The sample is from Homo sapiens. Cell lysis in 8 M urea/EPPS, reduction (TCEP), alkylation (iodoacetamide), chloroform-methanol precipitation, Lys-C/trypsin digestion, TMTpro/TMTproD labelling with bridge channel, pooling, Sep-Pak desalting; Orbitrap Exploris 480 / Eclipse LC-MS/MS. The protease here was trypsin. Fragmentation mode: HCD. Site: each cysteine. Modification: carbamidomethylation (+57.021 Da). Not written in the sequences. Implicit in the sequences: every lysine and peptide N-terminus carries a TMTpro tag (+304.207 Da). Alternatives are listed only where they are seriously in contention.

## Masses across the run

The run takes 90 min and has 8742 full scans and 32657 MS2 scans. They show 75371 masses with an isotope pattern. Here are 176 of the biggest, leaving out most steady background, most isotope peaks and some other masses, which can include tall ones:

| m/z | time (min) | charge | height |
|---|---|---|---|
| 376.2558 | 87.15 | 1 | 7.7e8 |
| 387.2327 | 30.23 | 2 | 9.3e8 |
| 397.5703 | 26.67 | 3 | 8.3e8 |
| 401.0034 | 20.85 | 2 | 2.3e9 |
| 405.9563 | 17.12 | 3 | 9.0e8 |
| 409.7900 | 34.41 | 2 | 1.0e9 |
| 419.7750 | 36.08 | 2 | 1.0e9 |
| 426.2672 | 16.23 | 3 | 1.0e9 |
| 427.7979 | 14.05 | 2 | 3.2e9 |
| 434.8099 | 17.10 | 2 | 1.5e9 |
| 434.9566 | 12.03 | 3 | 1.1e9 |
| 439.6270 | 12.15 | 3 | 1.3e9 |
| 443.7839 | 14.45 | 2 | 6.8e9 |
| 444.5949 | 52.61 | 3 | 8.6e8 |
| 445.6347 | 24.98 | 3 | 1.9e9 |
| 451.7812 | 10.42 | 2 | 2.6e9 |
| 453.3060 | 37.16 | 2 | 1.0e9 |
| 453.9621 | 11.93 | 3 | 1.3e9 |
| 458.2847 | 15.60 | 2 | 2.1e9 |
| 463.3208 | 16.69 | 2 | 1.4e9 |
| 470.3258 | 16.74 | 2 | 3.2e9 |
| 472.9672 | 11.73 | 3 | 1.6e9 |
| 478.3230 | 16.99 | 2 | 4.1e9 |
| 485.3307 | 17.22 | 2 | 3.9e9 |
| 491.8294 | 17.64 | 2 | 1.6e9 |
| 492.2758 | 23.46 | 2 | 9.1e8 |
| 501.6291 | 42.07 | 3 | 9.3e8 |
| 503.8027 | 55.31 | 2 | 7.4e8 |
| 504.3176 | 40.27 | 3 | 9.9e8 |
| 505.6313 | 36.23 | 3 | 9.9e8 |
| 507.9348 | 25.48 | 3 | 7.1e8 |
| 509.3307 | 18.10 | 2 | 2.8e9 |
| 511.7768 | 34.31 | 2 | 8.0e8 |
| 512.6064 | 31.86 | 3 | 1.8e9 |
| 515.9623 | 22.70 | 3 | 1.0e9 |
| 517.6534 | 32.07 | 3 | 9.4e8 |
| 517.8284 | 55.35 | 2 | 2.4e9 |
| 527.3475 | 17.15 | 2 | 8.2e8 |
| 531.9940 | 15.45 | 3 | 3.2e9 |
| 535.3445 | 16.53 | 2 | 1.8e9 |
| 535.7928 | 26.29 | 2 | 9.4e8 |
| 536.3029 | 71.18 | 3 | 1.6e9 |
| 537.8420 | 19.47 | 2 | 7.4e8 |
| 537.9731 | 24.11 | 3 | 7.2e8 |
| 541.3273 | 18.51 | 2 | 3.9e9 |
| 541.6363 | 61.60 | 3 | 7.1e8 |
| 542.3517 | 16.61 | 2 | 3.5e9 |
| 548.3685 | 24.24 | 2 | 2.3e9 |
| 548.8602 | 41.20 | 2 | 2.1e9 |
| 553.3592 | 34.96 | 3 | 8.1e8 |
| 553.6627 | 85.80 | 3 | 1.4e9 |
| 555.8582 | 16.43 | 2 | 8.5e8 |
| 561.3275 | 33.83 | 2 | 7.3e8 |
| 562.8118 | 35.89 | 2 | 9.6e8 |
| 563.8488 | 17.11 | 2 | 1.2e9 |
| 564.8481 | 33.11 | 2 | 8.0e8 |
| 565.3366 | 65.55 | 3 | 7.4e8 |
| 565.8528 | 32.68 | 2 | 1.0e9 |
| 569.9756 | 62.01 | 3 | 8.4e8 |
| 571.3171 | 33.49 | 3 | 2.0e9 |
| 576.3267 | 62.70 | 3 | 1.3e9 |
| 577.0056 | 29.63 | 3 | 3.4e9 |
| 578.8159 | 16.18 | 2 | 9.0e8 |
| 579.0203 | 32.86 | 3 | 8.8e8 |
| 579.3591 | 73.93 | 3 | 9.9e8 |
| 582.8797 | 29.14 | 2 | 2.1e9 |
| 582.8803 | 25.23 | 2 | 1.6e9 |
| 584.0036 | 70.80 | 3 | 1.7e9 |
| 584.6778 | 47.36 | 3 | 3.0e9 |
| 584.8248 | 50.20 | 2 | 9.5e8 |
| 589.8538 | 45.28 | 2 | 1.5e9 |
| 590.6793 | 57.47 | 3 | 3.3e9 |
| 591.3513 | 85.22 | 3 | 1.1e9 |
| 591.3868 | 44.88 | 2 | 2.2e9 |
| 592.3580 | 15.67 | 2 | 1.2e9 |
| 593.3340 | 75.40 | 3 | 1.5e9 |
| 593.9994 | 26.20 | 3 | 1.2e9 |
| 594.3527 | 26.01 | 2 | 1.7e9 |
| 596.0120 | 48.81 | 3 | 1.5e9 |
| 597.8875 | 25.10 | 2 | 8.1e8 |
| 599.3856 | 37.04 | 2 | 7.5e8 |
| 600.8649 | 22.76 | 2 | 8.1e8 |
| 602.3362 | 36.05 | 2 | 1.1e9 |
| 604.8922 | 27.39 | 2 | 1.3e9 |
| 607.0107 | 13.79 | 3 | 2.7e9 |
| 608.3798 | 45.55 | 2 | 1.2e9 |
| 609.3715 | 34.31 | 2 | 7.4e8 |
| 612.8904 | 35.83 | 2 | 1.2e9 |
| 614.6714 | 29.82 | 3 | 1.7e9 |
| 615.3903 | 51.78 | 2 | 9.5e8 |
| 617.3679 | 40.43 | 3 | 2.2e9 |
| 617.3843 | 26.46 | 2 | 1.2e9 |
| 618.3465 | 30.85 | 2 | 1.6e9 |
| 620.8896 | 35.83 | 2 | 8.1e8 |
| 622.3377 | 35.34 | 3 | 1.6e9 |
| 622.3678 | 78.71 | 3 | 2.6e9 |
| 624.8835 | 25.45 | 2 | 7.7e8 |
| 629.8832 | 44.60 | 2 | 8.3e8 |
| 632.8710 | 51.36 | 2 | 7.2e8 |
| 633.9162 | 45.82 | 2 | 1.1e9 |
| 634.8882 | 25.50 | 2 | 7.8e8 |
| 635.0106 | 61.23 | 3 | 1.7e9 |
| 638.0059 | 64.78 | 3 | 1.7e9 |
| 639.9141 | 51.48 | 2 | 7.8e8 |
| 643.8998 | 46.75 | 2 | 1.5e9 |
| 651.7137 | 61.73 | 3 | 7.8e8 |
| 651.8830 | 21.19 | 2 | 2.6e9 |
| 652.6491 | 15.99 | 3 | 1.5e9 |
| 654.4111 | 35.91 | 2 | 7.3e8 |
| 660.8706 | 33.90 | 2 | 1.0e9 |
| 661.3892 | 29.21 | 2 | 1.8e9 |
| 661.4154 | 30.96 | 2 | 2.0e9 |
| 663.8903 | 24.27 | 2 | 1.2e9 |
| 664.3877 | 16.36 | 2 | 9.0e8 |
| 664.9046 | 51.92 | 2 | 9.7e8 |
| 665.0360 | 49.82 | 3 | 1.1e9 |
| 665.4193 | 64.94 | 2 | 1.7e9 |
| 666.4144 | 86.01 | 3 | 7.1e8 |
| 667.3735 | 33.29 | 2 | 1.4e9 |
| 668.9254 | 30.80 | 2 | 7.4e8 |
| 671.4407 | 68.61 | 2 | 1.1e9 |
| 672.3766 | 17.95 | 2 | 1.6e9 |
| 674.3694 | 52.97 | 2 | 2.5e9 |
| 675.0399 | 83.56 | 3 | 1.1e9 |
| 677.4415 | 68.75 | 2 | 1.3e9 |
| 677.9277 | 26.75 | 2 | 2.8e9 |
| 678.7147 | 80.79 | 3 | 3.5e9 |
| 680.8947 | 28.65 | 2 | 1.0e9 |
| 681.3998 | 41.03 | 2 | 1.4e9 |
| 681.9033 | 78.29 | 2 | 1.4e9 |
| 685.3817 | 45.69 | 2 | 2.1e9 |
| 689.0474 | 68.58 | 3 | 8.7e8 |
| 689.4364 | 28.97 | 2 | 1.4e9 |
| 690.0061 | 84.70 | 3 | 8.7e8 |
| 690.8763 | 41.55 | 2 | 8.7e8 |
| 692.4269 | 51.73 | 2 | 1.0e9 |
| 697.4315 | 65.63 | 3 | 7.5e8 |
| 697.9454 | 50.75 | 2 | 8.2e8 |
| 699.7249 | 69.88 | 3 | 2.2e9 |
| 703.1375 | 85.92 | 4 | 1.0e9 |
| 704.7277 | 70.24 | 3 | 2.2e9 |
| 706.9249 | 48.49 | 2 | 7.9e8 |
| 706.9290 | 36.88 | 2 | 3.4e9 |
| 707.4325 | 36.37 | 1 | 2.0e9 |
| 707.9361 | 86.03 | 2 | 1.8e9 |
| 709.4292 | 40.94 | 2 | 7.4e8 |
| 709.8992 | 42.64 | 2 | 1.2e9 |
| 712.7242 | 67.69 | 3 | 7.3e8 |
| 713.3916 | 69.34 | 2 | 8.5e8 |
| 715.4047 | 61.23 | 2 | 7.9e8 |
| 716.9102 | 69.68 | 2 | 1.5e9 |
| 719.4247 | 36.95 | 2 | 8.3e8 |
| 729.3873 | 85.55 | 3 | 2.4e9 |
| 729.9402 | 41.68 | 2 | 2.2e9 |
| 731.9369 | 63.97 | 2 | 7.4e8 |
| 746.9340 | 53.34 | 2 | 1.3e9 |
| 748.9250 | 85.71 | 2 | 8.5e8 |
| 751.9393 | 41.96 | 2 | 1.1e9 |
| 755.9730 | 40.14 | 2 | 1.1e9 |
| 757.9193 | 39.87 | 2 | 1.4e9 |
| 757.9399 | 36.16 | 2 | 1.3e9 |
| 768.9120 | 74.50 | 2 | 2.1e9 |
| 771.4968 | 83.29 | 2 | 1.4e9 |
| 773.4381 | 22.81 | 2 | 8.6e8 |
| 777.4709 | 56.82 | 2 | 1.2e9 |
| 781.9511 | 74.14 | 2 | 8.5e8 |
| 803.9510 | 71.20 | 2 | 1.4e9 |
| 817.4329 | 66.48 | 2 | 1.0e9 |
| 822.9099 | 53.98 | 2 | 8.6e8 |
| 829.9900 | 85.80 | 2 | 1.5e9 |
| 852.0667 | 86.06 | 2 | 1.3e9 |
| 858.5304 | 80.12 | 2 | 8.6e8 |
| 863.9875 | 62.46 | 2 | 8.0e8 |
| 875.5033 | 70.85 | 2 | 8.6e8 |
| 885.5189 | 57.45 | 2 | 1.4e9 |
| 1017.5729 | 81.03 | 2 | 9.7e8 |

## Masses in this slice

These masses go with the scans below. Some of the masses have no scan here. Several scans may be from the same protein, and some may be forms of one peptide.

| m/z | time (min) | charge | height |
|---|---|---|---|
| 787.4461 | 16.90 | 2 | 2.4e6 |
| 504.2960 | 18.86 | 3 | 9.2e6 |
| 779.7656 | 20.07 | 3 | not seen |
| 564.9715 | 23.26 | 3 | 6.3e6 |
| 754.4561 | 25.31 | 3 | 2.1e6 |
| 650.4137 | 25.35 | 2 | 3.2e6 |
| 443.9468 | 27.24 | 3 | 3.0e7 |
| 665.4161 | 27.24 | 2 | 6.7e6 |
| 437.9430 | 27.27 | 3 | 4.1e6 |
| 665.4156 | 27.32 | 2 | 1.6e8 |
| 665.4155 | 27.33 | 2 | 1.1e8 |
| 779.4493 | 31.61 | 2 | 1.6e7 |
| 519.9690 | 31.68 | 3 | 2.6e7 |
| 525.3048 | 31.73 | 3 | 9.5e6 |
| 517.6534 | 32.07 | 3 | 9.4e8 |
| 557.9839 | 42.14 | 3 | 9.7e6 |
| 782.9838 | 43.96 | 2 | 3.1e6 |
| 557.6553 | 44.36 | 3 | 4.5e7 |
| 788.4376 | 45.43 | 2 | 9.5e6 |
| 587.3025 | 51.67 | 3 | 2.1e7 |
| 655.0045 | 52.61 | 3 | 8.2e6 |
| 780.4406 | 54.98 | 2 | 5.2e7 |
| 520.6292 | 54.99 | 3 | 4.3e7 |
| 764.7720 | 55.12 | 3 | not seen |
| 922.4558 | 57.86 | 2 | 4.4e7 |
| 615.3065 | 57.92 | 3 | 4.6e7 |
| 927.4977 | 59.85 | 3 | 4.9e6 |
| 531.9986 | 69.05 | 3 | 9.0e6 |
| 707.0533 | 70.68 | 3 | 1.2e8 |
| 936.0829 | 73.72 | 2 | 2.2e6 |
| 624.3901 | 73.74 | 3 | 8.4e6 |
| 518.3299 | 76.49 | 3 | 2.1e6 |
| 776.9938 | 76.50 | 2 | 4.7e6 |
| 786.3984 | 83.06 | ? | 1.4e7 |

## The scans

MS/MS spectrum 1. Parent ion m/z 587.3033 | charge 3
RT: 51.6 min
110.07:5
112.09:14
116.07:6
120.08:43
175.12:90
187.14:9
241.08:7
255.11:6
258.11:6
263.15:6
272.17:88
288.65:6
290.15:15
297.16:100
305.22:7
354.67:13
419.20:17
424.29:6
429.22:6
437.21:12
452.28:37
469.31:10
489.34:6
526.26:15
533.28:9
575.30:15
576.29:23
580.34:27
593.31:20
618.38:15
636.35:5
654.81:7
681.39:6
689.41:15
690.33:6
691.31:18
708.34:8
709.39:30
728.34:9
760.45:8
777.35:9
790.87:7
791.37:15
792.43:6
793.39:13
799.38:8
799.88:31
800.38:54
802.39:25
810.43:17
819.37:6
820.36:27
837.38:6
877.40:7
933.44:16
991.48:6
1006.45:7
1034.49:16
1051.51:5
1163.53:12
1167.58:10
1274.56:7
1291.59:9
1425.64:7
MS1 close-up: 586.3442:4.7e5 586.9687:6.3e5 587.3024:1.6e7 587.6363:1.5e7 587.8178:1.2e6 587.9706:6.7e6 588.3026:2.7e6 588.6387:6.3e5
Call: FQDRSNPGTFMR (prob. 90%)
Protein: A-kinase anchor protein 8 (AKAP8, O43823)
Fragment annotation: 175.12 = y1, 354.67 = y6^2, 654.81 = y11^2, 452.28 = b1, 580.34 = b2, 575.30 = b7^2, 793.39 = b11^2, 690.33 = y6-18, 691.31 = y6-17, 1163.53 = y10-17, 1291.59 = y11-17, 424.29 = a1, 112.09 = Imm-R-17, 120.08 = Imm-F, 305.22 = whole tag

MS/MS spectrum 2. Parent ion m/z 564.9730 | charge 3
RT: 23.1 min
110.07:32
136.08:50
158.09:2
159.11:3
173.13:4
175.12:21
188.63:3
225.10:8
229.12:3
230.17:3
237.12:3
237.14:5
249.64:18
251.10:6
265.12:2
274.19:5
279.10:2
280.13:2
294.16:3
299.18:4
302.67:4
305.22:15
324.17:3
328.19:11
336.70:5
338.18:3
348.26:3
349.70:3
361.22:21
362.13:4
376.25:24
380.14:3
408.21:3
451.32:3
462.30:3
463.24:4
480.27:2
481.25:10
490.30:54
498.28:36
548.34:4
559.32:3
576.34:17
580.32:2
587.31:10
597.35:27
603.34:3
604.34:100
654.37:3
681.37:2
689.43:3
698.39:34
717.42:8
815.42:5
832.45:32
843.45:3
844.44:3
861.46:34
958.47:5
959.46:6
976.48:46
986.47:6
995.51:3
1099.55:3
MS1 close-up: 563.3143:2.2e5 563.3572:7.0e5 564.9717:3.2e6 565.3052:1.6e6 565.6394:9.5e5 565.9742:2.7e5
Call: ANNIDYTVHSVR (prob. 99%)
Protein: Tripeptidyl-peptidase 2 (TPP2, P29144)
Fragment annotation: 175.12 = y1, 274.19 = y2, 361.22 = y3, 498.28 = y4, 249.64 = y4^2, 597.35 = y5, 299.18 = y5^2, 698.39 = y6, 349.70 = y6^2, 861.46 = y7, 976.48 = y8, 376.25 = b1, 490.30 = b2, 604.34 = b3, 717.42 = b4, 832.45 = b5, 995.51 = b6, 158.09 = y1-17, 480.27 = y4-18, 481.25 = y4-17, 580.32 = y5-17, 681.37 = y6-17, 843.45 = y7-18, 958.47 = y8-18, 959.46 = y8-17, 587.31 = b3-17, 815.42 = b5-17, 348.26 = a1, 462.30 = a2, 576.34 = a3, 689.43 = a4, 225.10 = int HS, 229.12 = int ID, 237.14 = int VH, 251.10 = int DY-28, 265.12 = int YT, 279.10 = int DY, 324.17 = int VHS, 338.18 = int TVH, 362.13 = int DYT-18, 380.14 = int DYT, 110.07 = Imm-H, 136.08 = Imm-Y, 305.22 = whole tag

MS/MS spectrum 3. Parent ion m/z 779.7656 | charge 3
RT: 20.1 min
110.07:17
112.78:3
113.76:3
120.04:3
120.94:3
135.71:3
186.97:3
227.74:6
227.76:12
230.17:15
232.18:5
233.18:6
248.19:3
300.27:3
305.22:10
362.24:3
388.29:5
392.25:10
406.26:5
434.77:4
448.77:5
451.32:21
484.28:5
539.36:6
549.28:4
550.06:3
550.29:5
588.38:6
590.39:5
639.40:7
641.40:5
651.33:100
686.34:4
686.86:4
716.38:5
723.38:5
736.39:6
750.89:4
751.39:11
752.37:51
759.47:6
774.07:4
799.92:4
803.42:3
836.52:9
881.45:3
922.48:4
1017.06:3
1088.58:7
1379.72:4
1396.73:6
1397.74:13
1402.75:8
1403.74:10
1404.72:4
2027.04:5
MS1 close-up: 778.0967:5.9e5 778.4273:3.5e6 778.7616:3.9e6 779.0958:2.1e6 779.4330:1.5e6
Call: no reliable match

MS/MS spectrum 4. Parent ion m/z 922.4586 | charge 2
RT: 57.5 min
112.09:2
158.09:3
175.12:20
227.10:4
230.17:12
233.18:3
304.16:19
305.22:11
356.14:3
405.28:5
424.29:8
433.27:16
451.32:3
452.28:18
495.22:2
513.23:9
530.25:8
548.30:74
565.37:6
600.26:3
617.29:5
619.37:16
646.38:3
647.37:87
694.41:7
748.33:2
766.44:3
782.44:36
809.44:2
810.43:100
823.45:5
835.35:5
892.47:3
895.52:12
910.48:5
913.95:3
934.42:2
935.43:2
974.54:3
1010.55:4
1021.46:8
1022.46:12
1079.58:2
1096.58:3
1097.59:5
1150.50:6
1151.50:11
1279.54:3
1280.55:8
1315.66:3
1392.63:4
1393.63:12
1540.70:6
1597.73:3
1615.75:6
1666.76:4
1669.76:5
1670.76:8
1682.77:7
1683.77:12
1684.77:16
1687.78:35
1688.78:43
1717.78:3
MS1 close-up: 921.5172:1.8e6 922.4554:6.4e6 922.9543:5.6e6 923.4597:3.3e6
Call: FLEESVSMSPEER (prob. 99%)
Protein: Ubiquitin carboxyl-terminal hydrolase isozyme L3 (UCHL3, P15374)
Fragment annotation: 175.12 = y1, 304.16 = y2, 530.25 = y4, 617.29 = y5, 748.33 = y6, 835.35 = y7, 934.42 = y8, 1021.46 = y9, 1150.50 = y10, 1279.54 = y11, 1392.63 = y12, 452.28 = b1, 565.37 = b2, 694.41 = b3, 823.45 = b4, 910.48 = b5, 1096.58 = b7, 158.09 = y1-17, 513.23 = y4-17, 600.26 = y5-17, 892.47 = b5-18, 424.29 = a1, 913.95 = parent-17^2, 356.14 = int PEE, 112.09 = Imm-R-17, 305.22 = whole tag, 935.43 = y8 13C

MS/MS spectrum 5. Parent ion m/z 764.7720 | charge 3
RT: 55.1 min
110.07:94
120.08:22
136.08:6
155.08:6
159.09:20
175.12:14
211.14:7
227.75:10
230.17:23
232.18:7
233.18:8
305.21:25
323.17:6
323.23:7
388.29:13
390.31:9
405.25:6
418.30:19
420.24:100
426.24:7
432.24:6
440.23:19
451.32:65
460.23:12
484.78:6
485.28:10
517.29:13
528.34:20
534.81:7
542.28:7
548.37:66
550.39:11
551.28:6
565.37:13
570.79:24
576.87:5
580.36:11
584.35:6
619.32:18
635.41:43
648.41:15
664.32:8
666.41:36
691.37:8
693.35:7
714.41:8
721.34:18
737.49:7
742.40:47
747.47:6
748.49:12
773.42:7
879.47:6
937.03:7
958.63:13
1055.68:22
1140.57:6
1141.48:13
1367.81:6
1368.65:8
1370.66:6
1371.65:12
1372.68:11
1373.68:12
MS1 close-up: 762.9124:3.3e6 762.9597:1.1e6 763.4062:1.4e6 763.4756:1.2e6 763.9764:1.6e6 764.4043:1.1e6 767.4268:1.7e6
Call: DPPQHFGGPPPLISPK (prob. 99%)
Protein: Genetic suppressor element 1 (GSE1, Q14687)
Fragment annotation: 451.32 = y1, 548.37 = y2, 635.41 = y3, 748.49 = y4, 958.63 = y6, 1055.68 = y7, 528.34 = y7^2, 576.87 = y8^2, 937.03 = y15^2, 420.24 = b1, 517.29 = b2, 742.40 = b4, 879.47 = b5, 440.23 = b5^2, 542.28 = b7^2, 1140.57 = b8, 570.79 = b8^2, 619.32 = b9^2, 714.41 = a4, 155.08 = int GP, 211.14 = int PL, 323.17 = int PPQ, 405.25 = int PPPL, 460.23 = int PPQH, 664.32 = int PPQHFG, 110.07 = Imm-H, 120.08 = Imm-F, 305.21 = whole tag

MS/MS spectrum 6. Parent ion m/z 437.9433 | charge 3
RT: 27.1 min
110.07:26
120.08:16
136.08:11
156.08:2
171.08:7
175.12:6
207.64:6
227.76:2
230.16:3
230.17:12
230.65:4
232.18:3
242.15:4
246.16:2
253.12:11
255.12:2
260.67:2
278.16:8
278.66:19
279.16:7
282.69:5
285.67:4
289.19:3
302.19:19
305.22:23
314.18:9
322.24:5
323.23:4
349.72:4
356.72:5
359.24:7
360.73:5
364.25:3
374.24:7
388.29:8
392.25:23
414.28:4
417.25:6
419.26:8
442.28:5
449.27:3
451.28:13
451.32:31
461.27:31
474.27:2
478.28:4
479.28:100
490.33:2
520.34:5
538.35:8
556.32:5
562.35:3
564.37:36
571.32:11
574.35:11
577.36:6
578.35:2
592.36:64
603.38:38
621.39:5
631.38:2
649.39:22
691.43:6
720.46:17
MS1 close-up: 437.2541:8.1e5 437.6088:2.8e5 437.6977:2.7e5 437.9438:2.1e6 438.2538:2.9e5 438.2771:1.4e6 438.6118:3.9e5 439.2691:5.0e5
Call: SSLVT[Dehydrated]SK (prob. 70%) / SSLVTS[Dehydrated]K (prob. 20%)
Protein: Alpha-endosulfine (ENSA, O43768)
Fragment annotation (best match): 451.32 = y1, 538.35 = y2, 621.39 = y3, 720.46 = y4, 360.73 = y4^2, 392.25 = b1, 479.28 = b2, 592.36 = b3, 691.43 = b4, 520.34 = y2-18, 260.67 = y2-18^2, 603.38 = y3-18, 302.19 = y3-18^2, 461.27 = b2-18, 574.35 = b3-18, 364.25 = a1, 451.28 = a2, 564.37 = a3, 171.08 = int T[Dehydrated]S, 305.22 = whole tag

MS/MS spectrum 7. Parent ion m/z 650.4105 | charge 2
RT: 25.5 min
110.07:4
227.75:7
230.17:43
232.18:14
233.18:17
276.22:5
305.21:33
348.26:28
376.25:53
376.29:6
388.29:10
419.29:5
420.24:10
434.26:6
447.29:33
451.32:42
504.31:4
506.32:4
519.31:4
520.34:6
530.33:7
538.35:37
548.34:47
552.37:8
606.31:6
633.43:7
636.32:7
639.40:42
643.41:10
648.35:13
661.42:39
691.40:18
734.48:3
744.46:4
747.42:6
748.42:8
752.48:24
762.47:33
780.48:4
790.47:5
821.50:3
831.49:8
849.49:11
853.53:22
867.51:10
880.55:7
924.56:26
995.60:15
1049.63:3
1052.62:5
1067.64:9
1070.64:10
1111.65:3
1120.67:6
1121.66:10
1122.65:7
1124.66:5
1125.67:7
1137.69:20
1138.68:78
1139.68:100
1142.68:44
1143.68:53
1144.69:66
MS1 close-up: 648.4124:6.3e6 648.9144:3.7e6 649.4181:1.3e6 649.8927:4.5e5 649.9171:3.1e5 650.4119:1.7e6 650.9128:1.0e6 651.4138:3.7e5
Call: ATALTSK (prob. 75%)
Fragment annotation: 451.32 = y1, 538.35 = y2, 639.40 = y3, 752.48 = y4, 924.56 = y6, 376.25 = b1, 548.34 = b3, 661.42 = b4, 762.47 = b5, 849.49 = b6, 734.48 = y4-18, 530.33 = b3-18, 643.41 = b4-18, 744.46 = b5-18, 831.49 = b6-18, 348.26 = a1, 520.34 = a3, 633.43 = a4, 305.21 = whole tag

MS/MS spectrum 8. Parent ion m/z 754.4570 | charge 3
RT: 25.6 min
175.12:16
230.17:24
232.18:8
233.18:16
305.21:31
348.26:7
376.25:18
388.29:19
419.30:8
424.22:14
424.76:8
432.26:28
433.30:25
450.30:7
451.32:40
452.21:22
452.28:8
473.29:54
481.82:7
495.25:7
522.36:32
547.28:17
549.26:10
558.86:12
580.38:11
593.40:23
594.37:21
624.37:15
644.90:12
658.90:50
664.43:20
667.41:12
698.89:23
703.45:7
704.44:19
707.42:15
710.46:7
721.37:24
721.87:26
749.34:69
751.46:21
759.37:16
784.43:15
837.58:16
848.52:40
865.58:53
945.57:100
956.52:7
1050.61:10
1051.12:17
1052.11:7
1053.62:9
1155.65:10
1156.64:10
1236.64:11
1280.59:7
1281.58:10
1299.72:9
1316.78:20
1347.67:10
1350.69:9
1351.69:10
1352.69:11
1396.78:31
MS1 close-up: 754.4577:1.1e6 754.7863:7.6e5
Call: AGKPPGAEPPSAAAK (prob. 90%)
Protein: Microtubule cross-linking factor 1 (MTCL1, Q9Y4B5)
Fragment annotation: 451.32 = y1, 522.36 = y2, 593.40 = y3, 664.43 = y4, 751.46 = y5, 848.52 = y6, 424.76 = y6^2, 945.57 = y7, 473.29 = y7^2, 1299.72 = y11, 1396.78 = y12, 698.89 = y12^2, 376.25 = b1, 865.58 = b3, 433.30 = b3^2, 481.82 = b4^2, 558.86 = b6^2, 594.37 = b7^2, 1316.78 = b8, 658.90 = b8^2, 707.42 = b9^2, 348.26 = a1, 837.58 = a3, 424.22 = int PPSAA, 452.21 = int PPGAE, 495.25 = int PPSAAA, 549.26 = int PPGAEP, 305.21 = whole tag

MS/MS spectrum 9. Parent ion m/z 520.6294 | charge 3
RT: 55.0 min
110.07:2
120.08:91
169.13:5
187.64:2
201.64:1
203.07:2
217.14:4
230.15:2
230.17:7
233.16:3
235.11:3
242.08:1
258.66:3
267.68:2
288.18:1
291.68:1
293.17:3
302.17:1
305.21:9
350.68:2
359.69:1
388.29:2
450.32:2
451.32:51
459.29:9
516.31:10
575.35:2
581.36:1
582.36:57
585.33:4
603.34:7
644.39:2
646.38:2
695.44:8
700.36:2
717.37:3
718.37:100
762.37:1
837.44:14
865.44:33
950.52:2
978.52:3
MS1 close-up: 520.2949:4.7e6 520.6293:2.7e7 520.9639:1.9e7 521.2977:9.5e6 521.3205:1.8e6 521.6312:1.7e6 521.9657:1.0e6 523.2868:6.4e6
Call: PGGSDFLMK (prob. 99%)
Protein: Alpha-endosulfine (ENSA, O43768)
Fragment annotation: 451.32 = y1, 582.36 = y2, 291.68 = y2^2, 695.44 = y3, 459.29 = b2, 516.31 = b3, 603.34 = b4, 718.37 = b5, 865.44 = b6, 978.52 = b7, 585.33 = b4-18, 700.36 = b5-18, 575.35 = a4, 837.44 = a6, 950.52 = a7, 203.07 = int SD, 120.08 = Imm-F, 305.21 = whole tag

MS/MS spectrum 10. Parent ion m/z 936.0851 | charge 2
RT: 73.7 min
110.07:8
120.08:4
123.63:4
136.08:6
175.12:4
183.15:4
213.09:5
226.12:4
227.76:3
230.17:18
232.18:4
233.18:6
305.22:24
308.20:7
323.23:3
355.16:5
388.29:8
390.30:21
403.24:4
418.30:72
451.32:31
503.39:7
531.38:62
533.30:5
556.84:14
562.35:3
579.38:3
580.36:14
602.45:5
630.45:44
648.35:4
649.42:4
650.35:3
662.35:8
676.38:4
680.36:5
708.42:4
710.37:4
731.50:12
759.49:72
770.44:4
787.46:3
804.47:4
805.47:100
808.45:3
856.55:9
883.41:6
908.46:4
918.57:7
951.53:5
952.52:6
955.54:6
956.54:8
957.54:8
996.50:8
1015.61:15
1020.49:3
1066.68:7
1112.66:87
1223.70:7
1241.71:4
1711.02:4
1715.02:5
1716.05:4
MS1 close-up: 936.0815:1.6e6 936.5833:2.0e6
Call: LIVEPPLPQEK (prob. 90%)
Protein: Genetic suppressor element 1 (GSE1, Q14687)
Fragment annotation: 451.32 = y1, 580.36 = y2, 708.42 = y3, 805.47 = y4, 918.57 = y5, 1015.61 = y6, 1112.66 = y7, 556.84 = y7^2, 1241.71 = y8, 418.30 = b1, 531.38 = b2, 630.45 = b3, 759.49 = b4, 856.55 = b5, 1066.68 = b7, 562.35 = y2-18, 787.46 = y4-18, 1223.70 = y8-18, 390.30 = a1, 503.39 = a2, 602.45 = a3, 731.50 = a4, 226.12 = int PQ, 308.20 = int PPL, 355.16 = int PQE, 533.30 = int PPLPQ, 662.35 = int PPLPQE, 305.22 = whole tag

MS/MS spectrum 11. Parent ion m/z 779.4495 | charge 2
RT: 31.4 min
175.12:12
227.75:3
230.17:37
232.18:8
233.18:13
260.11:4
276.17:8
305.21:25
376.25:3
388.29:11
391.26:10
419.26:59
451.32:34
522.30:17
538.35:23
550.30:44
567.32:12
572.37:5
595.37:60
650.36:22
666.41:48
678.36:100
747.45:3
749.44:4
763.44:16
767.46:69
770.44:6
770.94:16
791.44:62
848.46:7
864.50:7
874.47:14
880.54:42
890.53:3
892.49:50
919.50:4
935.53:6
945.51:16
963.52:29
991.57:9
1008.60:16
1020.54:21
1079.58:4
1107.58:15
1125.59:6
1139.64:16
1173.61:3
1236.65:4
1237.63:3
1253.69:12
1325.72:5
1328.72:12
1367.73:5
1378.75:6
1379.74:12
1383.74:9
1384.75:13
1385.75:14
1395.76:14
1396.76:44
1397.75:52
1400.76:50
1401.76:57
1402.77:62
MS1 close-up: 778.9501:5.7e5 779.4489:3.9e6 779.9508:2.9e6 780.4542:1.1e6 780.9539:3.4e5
Call: NMQLTAGSK (prob. 99%)
Protein: Pre-mRNA-splicing factor SPF27 (BCAS2, O75934)
Fragment annotation: 451.32 = y1, 538.35 = y2, 595.37 = y3, 666.41 = y4, 767.46 = y5, 880.54 = y6, 1008.60 = y7, 1139.64 = y8, 419.26 = b1, 550.30 = b2, 678.36 = b3, 791.44 = b4, 892.49 = b5, 963.52 = b6, 1020.54 = b7, 1107.58 = b8, 749.44 = y5-18, 991.57 = y7-17, 874.47 = b5-18, 945.51 = b6-18, 391.26 = a1, 522.30 = a2, 650.36 = a3, 763.44 = a4, 864.50 = a5, 935.53 = a6, 1079.58 = a8, 770.44 = parent-18^2, 770.94 = parent-17^2, 260.11 = int MQ, 305.21 = whole tag

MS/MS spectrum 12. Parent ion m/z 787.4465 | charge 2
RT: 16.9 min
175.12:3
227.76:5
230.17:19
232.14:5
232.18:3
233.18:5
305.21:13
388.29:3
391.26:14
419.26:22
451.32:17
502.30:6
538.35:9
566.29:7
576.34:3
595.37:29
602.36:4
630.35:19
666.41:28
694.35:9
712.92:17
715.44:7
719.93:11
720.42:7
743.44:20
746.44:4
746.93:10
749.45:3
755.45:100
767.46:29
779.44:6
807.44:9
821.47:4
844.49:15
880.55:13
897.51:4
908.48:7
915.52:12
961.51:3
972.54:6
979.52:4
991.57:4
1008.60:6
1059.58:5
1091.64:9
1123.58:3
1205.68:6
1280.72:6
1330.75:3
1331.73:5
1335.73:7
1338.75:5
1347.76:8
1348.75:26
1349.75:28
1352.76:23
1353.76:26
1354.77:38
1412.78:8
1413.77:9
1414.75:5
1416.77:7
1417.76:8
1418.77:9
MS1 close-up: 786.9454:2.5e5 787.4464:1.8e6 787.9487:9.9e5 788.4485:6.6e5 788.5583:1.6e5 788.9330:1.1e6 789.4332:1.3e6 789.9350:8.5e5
Compared with scan 11, the neutral mass is about 15.99 Da heavier. Recurring here: that scan's b1, y1, y2, y3, y4, y5, y6 and y7. Shifted by that mass: scan 11's b2 to 566.29, b3 to 694.35, b4 to 807.44, b5 to 908.48, b6 to 979.52.
Call: NM[Oxidation]QLTAGSK (prob. 99%)
Protein: Pre-mRNA-splicing factor SPF27 (BCAS2, O75934)
Fragment annotation: 451.32 = y1, 538.35 = y2, 595.37 = y3, 666.41 = y4, 767.46 = y5, 880.55 = y6, 1008.60 = y7, 419.26 = b1, 566.29 = b2, 694.35 = b3, 807.44 = b4, 908.48 = b5, 979.52 = b6, 1123.58 = b8, 749.45 = y5-18, 991.57 = y7-17, 1091.64 = y8-64, 502.30 = b2-64, 630.35 = b3-64, 743.44 = b4-64, 844.49 = b5-64, 915.52 = b6-64, 961.51 = b6-18, 972.54 = b7-64, 1059.58 = b8-64, 391.26 = a1, 779.44 = a4, 755.45 = parent-64^2, 305.21 = whole tag

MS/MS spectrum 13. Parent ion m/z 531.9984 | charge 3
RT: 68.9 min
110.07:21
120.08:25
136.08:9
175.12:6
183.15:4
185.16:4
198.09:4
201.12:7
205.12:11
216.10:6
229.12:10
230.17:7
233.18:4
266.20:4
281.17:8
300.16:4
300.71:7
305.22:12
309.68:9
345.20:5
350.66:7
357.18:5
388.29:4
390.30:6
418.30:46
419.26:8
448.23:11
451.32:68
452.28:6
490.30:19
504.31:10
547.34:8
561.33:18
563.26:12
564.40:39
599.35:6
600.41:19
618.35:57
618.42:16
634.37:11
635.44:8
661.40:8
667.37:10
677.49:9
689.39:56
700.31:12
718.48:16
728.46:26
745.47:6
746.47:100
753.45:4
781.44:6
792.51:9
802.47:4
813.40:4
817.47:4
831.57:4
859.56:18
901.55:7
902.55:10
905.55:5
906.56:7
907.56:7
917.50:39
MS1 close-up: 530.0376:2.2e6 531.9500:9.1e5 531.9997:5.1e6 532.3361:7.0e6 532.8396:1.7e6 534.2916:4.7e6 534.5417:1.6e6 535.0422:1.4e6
Call: NAAGALDLLK (prob. 99%)
Protein: Transcription elongation factor A protein 1 (TCEA1, P23193)
Fragment annotation: 451.32 = y1, 564.40 = y2, 677.49 = y3, 792.51 = y4, 419.26 = b1, 490.30 = b2, 561.33 = b3, 618.35 = b4, 689.39 = b5, 802.47 = b6, 917.50 = b7, 661.40 = a5, 300.16 = int ALD, 357.18 = int GALD, 305.22 = whole tag
Another precursor seems to contribute: LESFLHDSWR, 3+, precursor 531.95. Ions: 175.12 = y1, 448.23 = y3, 547.34 = b2, 563.26 = y4, 634.37 = b3, 700.31 = y5, 781.44 = b4, 813.40 = y6

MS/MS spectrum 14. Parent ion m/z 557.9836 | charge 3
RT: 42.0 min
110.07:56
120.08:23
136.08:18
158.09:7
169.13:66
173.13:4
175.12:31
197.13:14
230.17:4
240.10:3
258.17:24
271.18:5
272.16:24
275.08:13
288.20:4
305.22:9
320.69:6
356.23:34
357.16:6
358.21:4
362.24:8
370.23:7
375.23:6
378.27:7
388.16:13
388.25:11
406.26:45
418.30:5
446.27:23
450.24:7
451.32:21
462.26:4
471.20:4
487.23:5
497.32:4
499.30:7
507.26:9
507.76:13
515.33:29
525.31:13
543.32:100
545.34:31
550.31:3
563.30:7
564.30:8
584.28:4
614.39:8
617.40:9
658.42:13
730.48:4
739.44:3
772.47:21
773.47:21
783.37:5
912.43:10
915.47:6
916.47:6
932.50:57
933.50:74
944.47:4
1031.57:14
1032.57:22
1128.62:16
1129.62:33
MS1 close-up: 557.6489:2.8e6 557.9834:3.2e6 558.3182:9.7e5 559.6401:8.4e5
Call: THPVCNLVASLR at M+1 (prob. 99%)
Protein: Ubiquitin conjugation factor E4 B (UBE4B, O95155)
Fragment annotation: 175.12 = y1, 288.20 = y2, 375.23 = y3, 446.27 = y4, 545.34 = y5, 658.42 = y6, 772.47 = y7, 932.50 = y8, 1031.57 = y9, 1128.62 = y10, 406.26 = b1, 543.32 = b2, 272.16 = b2^2, 320.69 = b3^2, 739.44 = b4, 370.23 = b4^2, 450.24 = b5^2, 507.26 = b6^2, 158.09 = y1-17, 271.18 = y2-17, 358.21 = y3-17, 915.47 = y8-17, 525.31 = b2-18, 378.27 = a1, 515.33 = a2, 169.13 = int PV-28, 197.13 = int PV, 275.08 = int CN, 357.16 = int PVC, 388.16 = int CNL, 471.20 = int PVCN, 487.23 = int VCNL, 584.28 = int PVCNL, 110.07 = Imm-H, 305.22 = whole tag, 507.76 = b6^2 13C, 773.47 = y7 13C, 916.47 = y8-17 13C, 933.50 = y8 13C, 1032.57 = y9 13C, 1129.62 = y10 13C

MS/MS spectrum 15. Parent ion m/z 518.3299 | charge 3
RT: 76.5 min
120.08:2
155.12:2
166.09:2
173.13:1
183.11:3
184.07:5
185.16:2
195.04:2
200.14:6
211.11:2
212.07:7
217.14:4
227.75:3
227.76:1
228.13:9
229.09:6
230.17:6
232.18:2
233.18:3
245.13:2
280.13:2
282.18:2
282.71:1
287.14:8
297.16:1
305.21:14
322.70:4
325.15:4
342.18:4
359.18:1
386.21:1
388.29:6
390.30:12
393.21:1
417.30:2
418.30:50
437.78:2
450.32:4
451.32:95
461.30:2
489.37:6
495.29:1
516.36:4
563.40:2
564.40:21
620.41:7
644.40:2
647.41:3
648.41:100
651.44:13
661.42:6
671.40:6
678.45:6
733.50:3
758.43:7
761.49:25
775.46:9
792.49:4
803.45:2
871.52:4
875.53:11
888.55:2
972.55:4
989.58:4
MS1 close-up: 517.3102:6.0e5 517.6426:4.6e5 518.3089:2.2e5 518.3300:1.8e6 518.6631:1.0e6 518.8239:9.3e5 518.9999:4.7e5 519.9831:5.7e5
Call: LVMLNNLK (prob. 99%)
Protein: Volume-regulated anion channel subunit LRRC8C (LRRC8C, Q8TDW0)
Fragment annotation: 451.32 = y1, 564.40 = y2, 282.71 = y2^2, 678.45 = y3, 792.49 = y4, 418.30 = b1, 648.41 = b3, 761.49 = b4, 875.53 = b5, 989.58 = b6, 661.42 = y3-17, 775.46 = y4-17, 888.55 = y5-17, 972.55 = b6-17, 390.30 = a1, 489.37 = a2, 620.41 = a3, 733.50 = a4, 200.14 = int LN-28, 217.14 = int ML-28, 228.13 = int LN, 229.09 = int NN, 245.13 = int ML, 342.18 = int LNN, 359.18 = int MLN, 305.21 = whole tag

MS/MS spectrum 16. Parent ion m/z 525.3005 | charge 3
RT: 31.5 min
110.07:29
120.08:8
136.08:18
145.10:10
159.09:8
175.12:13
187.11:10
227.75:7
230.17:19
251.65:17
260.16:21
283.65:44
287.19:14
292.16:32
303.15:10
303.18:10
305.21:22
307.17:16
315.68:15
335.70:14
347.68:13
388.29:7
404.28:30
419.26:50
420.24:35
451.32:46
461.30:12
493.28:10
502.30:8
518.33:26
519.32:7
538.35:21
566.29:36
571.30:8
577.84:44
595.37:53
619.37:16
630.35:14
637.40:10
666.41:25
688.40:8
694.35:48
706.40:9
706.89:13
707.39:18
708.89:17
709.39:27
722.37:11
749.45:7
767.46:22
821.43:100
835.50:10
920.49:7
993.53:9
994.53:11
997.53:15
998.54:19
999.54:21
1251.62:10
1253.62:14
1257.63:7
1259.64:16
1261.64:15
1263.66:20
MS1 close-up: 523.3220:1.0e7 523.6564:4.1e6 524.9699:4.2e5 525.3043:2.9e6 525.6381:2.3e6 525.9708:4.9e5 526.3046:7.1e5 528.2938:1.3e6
The same neutral mass as scan 12, in a different charge state, but 15 min later. Shared peaks include scan 12's b1, b2, b3, y1, y2, y3, y4 and y5.
Call: NM[Oxidation]QLTAGSK (prob. 99%)
Protein: Pre-mRNA-splicing factor SPF27 (BCAS2, O75934)
Fragment annotation: 451.32 = y1, 538.35 = y2, 595.37 = y3, 666.41 = y4, 767.46 = y5, 419.26 = b1, 566.29 = b2, 694.35 = b3, 749.45 = y5-18, 502.30 = b2-64, 630.35 = b3-64, 305.21 = whole tag

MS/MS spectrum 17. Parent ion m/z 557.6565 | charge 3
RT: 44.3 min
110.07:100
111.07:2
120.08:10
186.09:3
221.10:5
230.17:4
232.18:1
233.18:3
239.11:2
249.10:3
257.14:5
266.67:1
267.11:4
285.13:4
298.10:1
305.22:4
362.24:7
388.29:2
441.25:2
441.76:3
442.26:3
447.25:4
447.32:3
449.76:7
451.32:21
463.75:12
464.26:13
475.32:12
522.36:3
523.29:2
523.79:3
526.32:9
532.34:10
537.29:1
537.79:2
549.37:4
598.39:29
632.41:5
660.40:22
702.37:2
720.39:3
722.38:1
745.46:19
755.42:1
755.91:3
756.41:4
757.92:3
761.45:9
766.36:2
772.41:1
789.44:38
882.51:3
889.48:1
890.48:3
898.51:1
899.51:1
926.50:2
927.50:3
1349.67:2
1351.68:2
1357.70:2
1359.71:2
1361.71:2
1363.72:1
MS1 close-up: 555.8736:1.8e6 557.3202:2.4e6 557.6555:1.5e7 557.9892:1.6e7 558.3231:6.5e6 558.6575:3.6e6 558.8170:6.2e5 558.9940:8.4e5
Call: GIGQEHFFK (prob. 99%)
Protein: A-kinase anchor protein 8 (AKAP8, O43823)
Fragment annotation: 451.32 = y1, 598.39 = y2, 745.46 = y3, 882.51 = y4, 441.76 = y4^2, 362.24 = b1, 475.32 = b2, 532.34 = b3, 660.40 = b4, 789.44 = b5, 926.50 = b6, 463.75 = b6^2, 537.29 = b7^2, 772.41 = b5-17, 447.32 = a2, 632.41 = a4, 761.45 = a5, 898.51 = a6, 186.09 = int GQ, 239.11 = int EH-28, 249.10 = int EH-18, 257.14 = int HF-28, 267.11 = int EH, 285.13 = int HF, 110.07 = Imm-H, 120.08 = Imm-F, 305.22 = whole tag, 442.26 = y4^2 13C, 464.26 = b6^2 13C, 899.51 = a6 13C

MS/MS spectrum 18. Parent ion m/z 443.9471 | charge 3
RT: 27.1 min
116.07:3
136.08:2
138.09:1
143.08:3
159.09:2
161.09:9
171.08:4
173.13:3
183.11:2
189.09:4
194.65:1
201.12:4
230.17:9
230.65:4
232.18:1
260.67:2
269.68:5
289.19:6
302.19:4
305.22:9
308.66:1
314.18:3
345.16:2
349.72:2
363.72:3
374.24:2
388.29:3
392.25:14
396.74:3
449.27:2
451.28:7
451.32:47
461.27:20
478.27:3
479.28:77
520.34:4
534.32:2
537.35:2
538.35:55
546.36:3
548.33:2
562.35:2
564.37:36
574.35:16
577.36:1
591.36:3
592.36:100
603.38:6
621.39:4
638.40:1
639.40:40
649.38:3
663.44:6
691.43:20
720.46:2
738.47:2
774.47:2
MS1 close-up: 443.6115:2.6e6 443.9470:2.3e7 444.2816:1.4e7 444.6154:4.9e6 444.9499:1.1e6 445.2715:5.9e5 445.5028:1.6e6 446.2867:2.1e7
Call: SSLVTSK (prob. 99%)
Protein: Alpha-endosulfine (ENSA, O43768)
Fragment annotation: 451.32 = y1, 538.35 = y2, 269.68 = y2^2, 639.40 = y3, 738.47 = y4, 392.25 = b1, 479.28 = b2, 592.36 = b3, 691.43 = b4, 520.34 = y2-18, 260.67 = y2-18^2, 621.39 = y3-18, 720.46 = y4-18, 461.27 = b2-18, 574.35 = b3-18, 774.47 = b5-18, 451.28 = a2, 564.37 = a3, 663.44 = a4, 161.09 = int TS-28, 171.08 = int TS-18, 173.13 = int SL-28, 183.11 = int SL-18, 189.09 = int TS, 201.12 = int SL, 305.22 = whole tag

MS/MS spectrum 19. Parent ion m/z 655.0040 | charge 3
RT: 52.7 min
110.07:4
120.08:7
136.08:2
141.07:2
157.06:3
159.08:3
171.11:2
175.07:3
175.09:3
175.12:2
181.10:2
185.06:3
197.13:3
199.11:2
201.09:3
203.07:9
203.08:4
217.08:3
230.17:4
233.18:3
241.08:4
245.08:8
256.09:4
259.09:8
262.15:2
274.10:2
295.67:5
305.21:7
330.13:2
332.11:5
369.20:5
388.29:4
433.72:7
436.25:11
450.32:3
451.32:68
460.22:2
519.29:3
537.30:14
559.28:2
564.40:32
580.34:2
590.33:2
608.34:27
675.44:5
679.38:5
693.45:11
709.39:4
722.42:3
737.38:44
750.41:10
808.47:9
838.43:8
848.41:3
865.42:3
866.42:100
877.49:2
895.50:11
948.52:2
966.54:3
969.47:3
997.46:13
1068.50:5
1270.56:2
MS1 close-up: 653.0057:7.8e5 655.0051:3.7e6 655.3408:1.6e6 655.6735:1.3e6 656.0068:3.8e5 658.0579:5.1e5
Call: MTAEEMASDELK (prob. 99%)
Protein: Transcription elongation factor A protein 1 (TCEA1, P23193)
Fragment annotation: 451.32 = y1, 564.40 = y2, 693.45 = y3, 808.47 = y4, 895.50 = y5, 966.54 = y6, 436.25 = b1, 537.30 = b2, 608.34 = b3, 737.38 = b4, 866.42 = b5, 997.46 = b6, 1068.50 = b7, 1270.56 = b9, 675.44 = y3-18, 877.49 = y5-18, 948.52 = y6-18, 519.29 = b2-18, 590.33 = b3-18, 848.41 = b5-18, 580.34 = a3, 709.39 = a4, 838.43 = a5, 969.47 = a6, 141.07 = int AS-18, 159.08 = int AS, 175.07 = int SD-28, 175.09 = int MA-28, 185.06 = int SD-18, 201.09 = int AE, 203.07 = int SD, 203.08 = int MA, 217.08 = int DE-28, 241.08 = int EE-18, 245.08 = int DE, 256.09 = int ASD-18, 259.09 = int EE, 274.10 = int ASD, 330.13 = int AEE, 332.11 = int SDE, 305.21 = whole tag

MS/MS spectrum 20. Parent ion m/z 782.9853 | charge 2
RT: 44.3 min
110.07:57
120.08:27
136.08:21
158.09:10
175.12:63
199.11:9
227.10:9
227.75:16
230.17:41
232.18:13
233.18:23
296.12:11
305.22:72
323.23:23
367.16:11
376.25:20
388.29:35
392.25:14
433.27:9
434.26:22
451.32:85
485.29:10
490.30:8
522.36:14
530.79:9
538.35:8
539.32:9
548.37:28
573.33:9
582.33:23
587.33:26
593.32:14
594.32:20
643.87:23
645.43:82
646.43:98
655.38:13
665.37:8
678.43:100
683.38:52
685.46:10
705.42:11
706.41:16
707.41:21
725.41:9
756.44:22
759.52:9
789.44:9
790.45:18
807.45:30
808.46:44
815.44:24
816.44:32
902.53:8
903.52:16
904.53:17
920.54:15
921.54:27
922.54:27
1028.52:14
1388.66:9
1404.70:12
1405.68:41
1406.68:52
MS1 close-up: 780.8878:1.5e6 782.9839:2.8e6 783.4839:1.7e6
Call: SSNLTLPPK (prob. 90%)
Protein: Tripeptidyl-peptidase 2 (TPP2, P29144)
Fragment annotation: 451.32 = y1, 548.37 = y2, 645.43 = y3, 392.25 = b1, 593.32 = b3, 706.41 = b4, 807.45 = b5, 920.54 = b6, 789.44 = b5-18, 902.53 = b6-18, 903.52 = b6-17, 305.22 = whole tag, 904.53 = b6-17 13C

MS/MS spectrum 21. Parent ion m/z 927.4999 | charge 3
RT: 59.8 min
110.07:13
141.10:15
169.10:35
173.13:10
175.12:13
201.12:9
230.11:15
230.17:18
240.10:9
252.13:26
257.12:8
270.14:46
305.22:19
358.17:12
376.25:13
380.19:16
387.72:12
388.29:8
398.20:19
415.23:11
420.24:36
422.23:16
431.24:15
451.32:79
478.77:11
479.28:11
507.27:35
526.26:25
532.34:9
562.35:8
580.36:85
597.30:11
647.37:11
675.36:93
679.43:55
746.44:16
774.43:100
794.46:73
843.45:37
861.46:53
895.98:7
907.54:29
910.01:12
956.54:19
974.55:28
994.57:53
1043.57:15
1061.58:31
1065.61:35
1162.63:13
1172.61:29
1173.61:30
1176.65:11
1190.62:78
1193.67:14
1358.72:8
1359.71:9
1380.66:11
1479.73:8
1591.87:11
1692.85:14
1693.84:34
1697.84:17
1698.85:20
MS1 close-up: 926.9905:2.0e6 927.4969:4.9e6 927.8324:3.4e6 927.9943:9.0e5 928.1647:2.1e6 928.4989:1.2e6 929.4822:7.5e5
Call: DSPAVSLSEPATQQASLDVEK (prob. 99%)
Protein: Genetic suppressor element 1 (GSE1, Q14687)
Fragment annotation: 451.32 = y1, 580.36 = y2, 679.43 = y3, 794.46 = y4, 907.54 = y5, 994.57 = y6, 1065.61 = y7, 1193.67 = y8, 420.24 = b1, 507.27 = b2, 675.36 = b4, 774.43 = b5, 861.46 = b6, 974.55 = b7, 1061.58 = b8, 1190.62 = b9, 1358.72 = b11, 562.35 = y2-18, 1176.65 = y8-17, 843.45 = b6-18, 956.54 = b7-18, 1043.57 = b8-18, 1172.61 = b9-18, 1698.85 = b14-17, 479.28 = a2, 647.37 = a4, 746.44 = a5, 1162.63 = a9, 141.10 = int PA-28, 169.10 = int PA, 173.13 = int SL-28, 201.12 = int SL, 230.11 = int TQ, 252.13 = int PAT-18, 257.12 = int QQ, 270.14 = int PAT, 358.17 = int TQQ, 398.20 = int PATQ, 526.26 = int PATQQ, 597.30 = int PATQQA, 305.22 = whole tag, 1173.61 = b9-18 13C, 1359.71 = b11 13C

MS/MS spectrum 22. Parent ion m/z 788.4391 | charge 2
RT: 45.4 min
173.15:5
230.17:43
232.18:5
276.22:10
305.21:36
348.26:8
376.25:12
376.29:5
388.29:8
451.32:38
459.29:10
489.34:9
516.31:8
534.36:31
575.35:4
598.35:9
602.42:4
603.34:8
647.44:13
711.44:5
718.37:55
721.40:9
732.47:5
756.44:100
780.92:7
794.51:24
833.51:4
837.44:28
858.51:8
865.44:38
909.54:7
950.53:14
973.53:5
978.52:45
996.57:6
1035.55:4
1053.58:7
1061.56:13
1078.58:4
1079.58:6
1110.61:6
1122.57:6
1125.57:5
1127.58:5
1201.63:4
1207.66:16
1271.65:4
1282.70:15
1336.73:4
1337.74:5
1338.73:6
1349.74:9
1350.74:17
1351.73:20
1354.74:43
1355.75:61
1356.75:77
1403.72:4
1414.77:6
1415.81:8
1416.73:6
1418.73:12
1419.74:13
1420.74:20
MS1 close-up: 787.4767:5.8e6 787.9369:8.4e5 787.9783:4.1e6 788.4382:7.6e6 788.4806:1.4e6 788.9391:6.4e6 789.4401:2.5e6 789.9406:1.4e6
Compared with scan 9, the neutral mass is about 16.00 Da heavier. Recurring here: that scan's b2, b3, b4, b5, b6, b7 and y1. Moved by the same mass: scan 9's y2 to 598.35, y3 to 711.44.
Call: PGGSDFLM[Oxidation]K (prob. 99%)
Protein: Alpha-endosulfine (ENSA, O43768)
Fragment annotation: 451.32 = y1, 598.35 = y2, 711.44 = y3, 858.51 = y4, 973.53 = y5, 459.29 = b2, 516.31 = b3, 603.34 = b4, 718.37 = b5, 865.44 = b6, 978.52 = b7, 534.36 = y2-64, 647.44 = y3-64, 794.51 = y4-64, 909.54 = y5-64, 996.57 = y6-64, 1053.58 = y7-64, 1110.61 = y8-64, 1061.56 = b8-64, 575.35 = a4, 837.44 = a6, 950.53 = a7, 756.44 = parent-64^2, 305.21 = whole tag

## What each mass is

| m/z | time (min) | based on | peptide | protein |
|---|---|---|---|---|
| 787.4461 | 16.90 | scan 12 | NM[Oxidation]QLTAGSK | BCAS2 |
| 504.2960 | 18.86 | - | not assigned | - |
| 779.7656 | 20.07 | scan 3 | not assigned | - |
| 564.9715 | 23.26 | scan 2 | ANNIDYTVHSVR | TPP2 |
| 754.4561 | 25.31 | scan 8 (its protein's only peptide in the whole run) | AGKPPGAEPPSAAAK | MTCL1 (rests on one peptide) |
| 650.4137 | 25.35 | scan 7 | ATALTSK (uncertain) | - |
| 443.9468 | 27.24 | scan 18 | SSLVTSK | ENSA |
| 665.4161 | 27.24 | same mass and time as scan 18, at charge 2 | SSLVTSK | ENSA |
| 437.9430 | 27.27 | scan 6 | SSLVT[Dehydrated]SK (site uncertain) | ENSA |
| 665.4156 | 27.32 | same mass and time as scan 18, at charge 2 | SSLVTSK | ENSA |
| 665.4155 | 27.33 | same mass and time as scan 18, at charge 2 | SSLVTSK | ENSA |
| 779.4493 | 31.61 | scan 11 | NMQLTAGSK | BCAS2 |
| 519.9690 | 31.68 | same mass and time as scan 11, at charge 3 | NMQLTAGSK | BCAS2 |
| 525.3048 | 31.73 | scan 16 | NM[Oxidation]QLTAGSK | BCAS2 |
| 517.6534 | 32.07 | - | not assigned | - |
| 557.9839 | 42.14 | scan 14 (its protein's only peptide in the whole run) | THPVCNLVASLR at M+1 | UBE4B (rests on one peptide) |
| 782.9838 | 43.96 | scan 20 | SSNLTLPPK | TPP2 |
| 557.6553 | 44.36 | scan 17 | GIGQEHFFK | AKAP8 |
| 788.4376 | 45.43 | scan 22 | PGGSDFLM[Oxidation]K | ENSA |
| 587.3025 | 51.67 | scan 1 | FQDRSNPGTFMR | AKAP8 |
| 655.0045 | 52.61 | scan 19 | MTAEEMASDELK | TCEA1 |
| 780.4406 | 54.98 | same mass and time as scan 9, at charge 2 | PGGSDFLMK | ENSA |
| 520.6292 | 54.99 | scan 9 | PGGSDFLMK | ENSA |
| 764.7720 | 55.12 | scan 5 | DPPQHFGGPPPLISPK | GSE1 |
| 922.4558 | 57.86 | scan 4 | FLEESVSMSPEER | UCHL3 |
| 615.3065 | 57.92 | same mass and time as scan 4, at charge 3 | FLEESVSMSPEER | UCHL3 |
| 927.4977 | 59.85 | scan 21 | DSPAVSLSEPATQQASLDVEK | GSE1 |
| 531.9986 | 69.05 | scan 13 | NAAGALDLLK | TCEA1 |
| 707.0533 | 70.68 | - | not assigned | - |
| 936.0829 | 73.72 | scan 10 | LIVEPPLPQEK | GSE1 |
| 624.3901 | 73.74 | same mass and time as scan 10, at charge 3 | LIVEPPLPQEK | GSE1 |
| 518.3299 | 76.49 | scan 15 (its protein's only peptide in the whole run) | LVMLNNLK | LRRC8C (rests on one peptide) |
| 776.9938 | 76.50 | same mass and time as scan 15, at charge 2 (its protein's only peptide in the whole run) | LVMLNNLK | LRRC8C (rests on one peptide) |
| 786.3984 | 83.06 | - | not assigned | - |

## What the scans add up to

- Scans 1 and 17: 2 peptides of A-kinase anchor protein 8 (AKAP8, O43823). These scans cover residues 195-206 and 466-474 of its 692 residues.
- Scans 2 and 20: 2 peptides of Tripeptidyl-peptidase 2 (TPP2, P29144). These scans cover residues 468-479 and 936-944 of its 1249 residues.
- Scans 5, 10 and 21: 3 peptides of Genetic suppressor element 1 (GSE1, Q14687). These scans cover residues 156-166, 559-574 and 912-932 of its 1217 residues.
- Scans 6, 9, 18 and 22: 2 peptides of Alpha-endosulfine (ENSA, O43768). These scans cover residues 48-56 and 108-114 of its 121 residues.
- Scans 13 and 19: 2 peptides of Transcription elongation factor A protein 1 (TCEA1, P23193). These scans cover residues 20-29 and 223-234 of its 301 residues.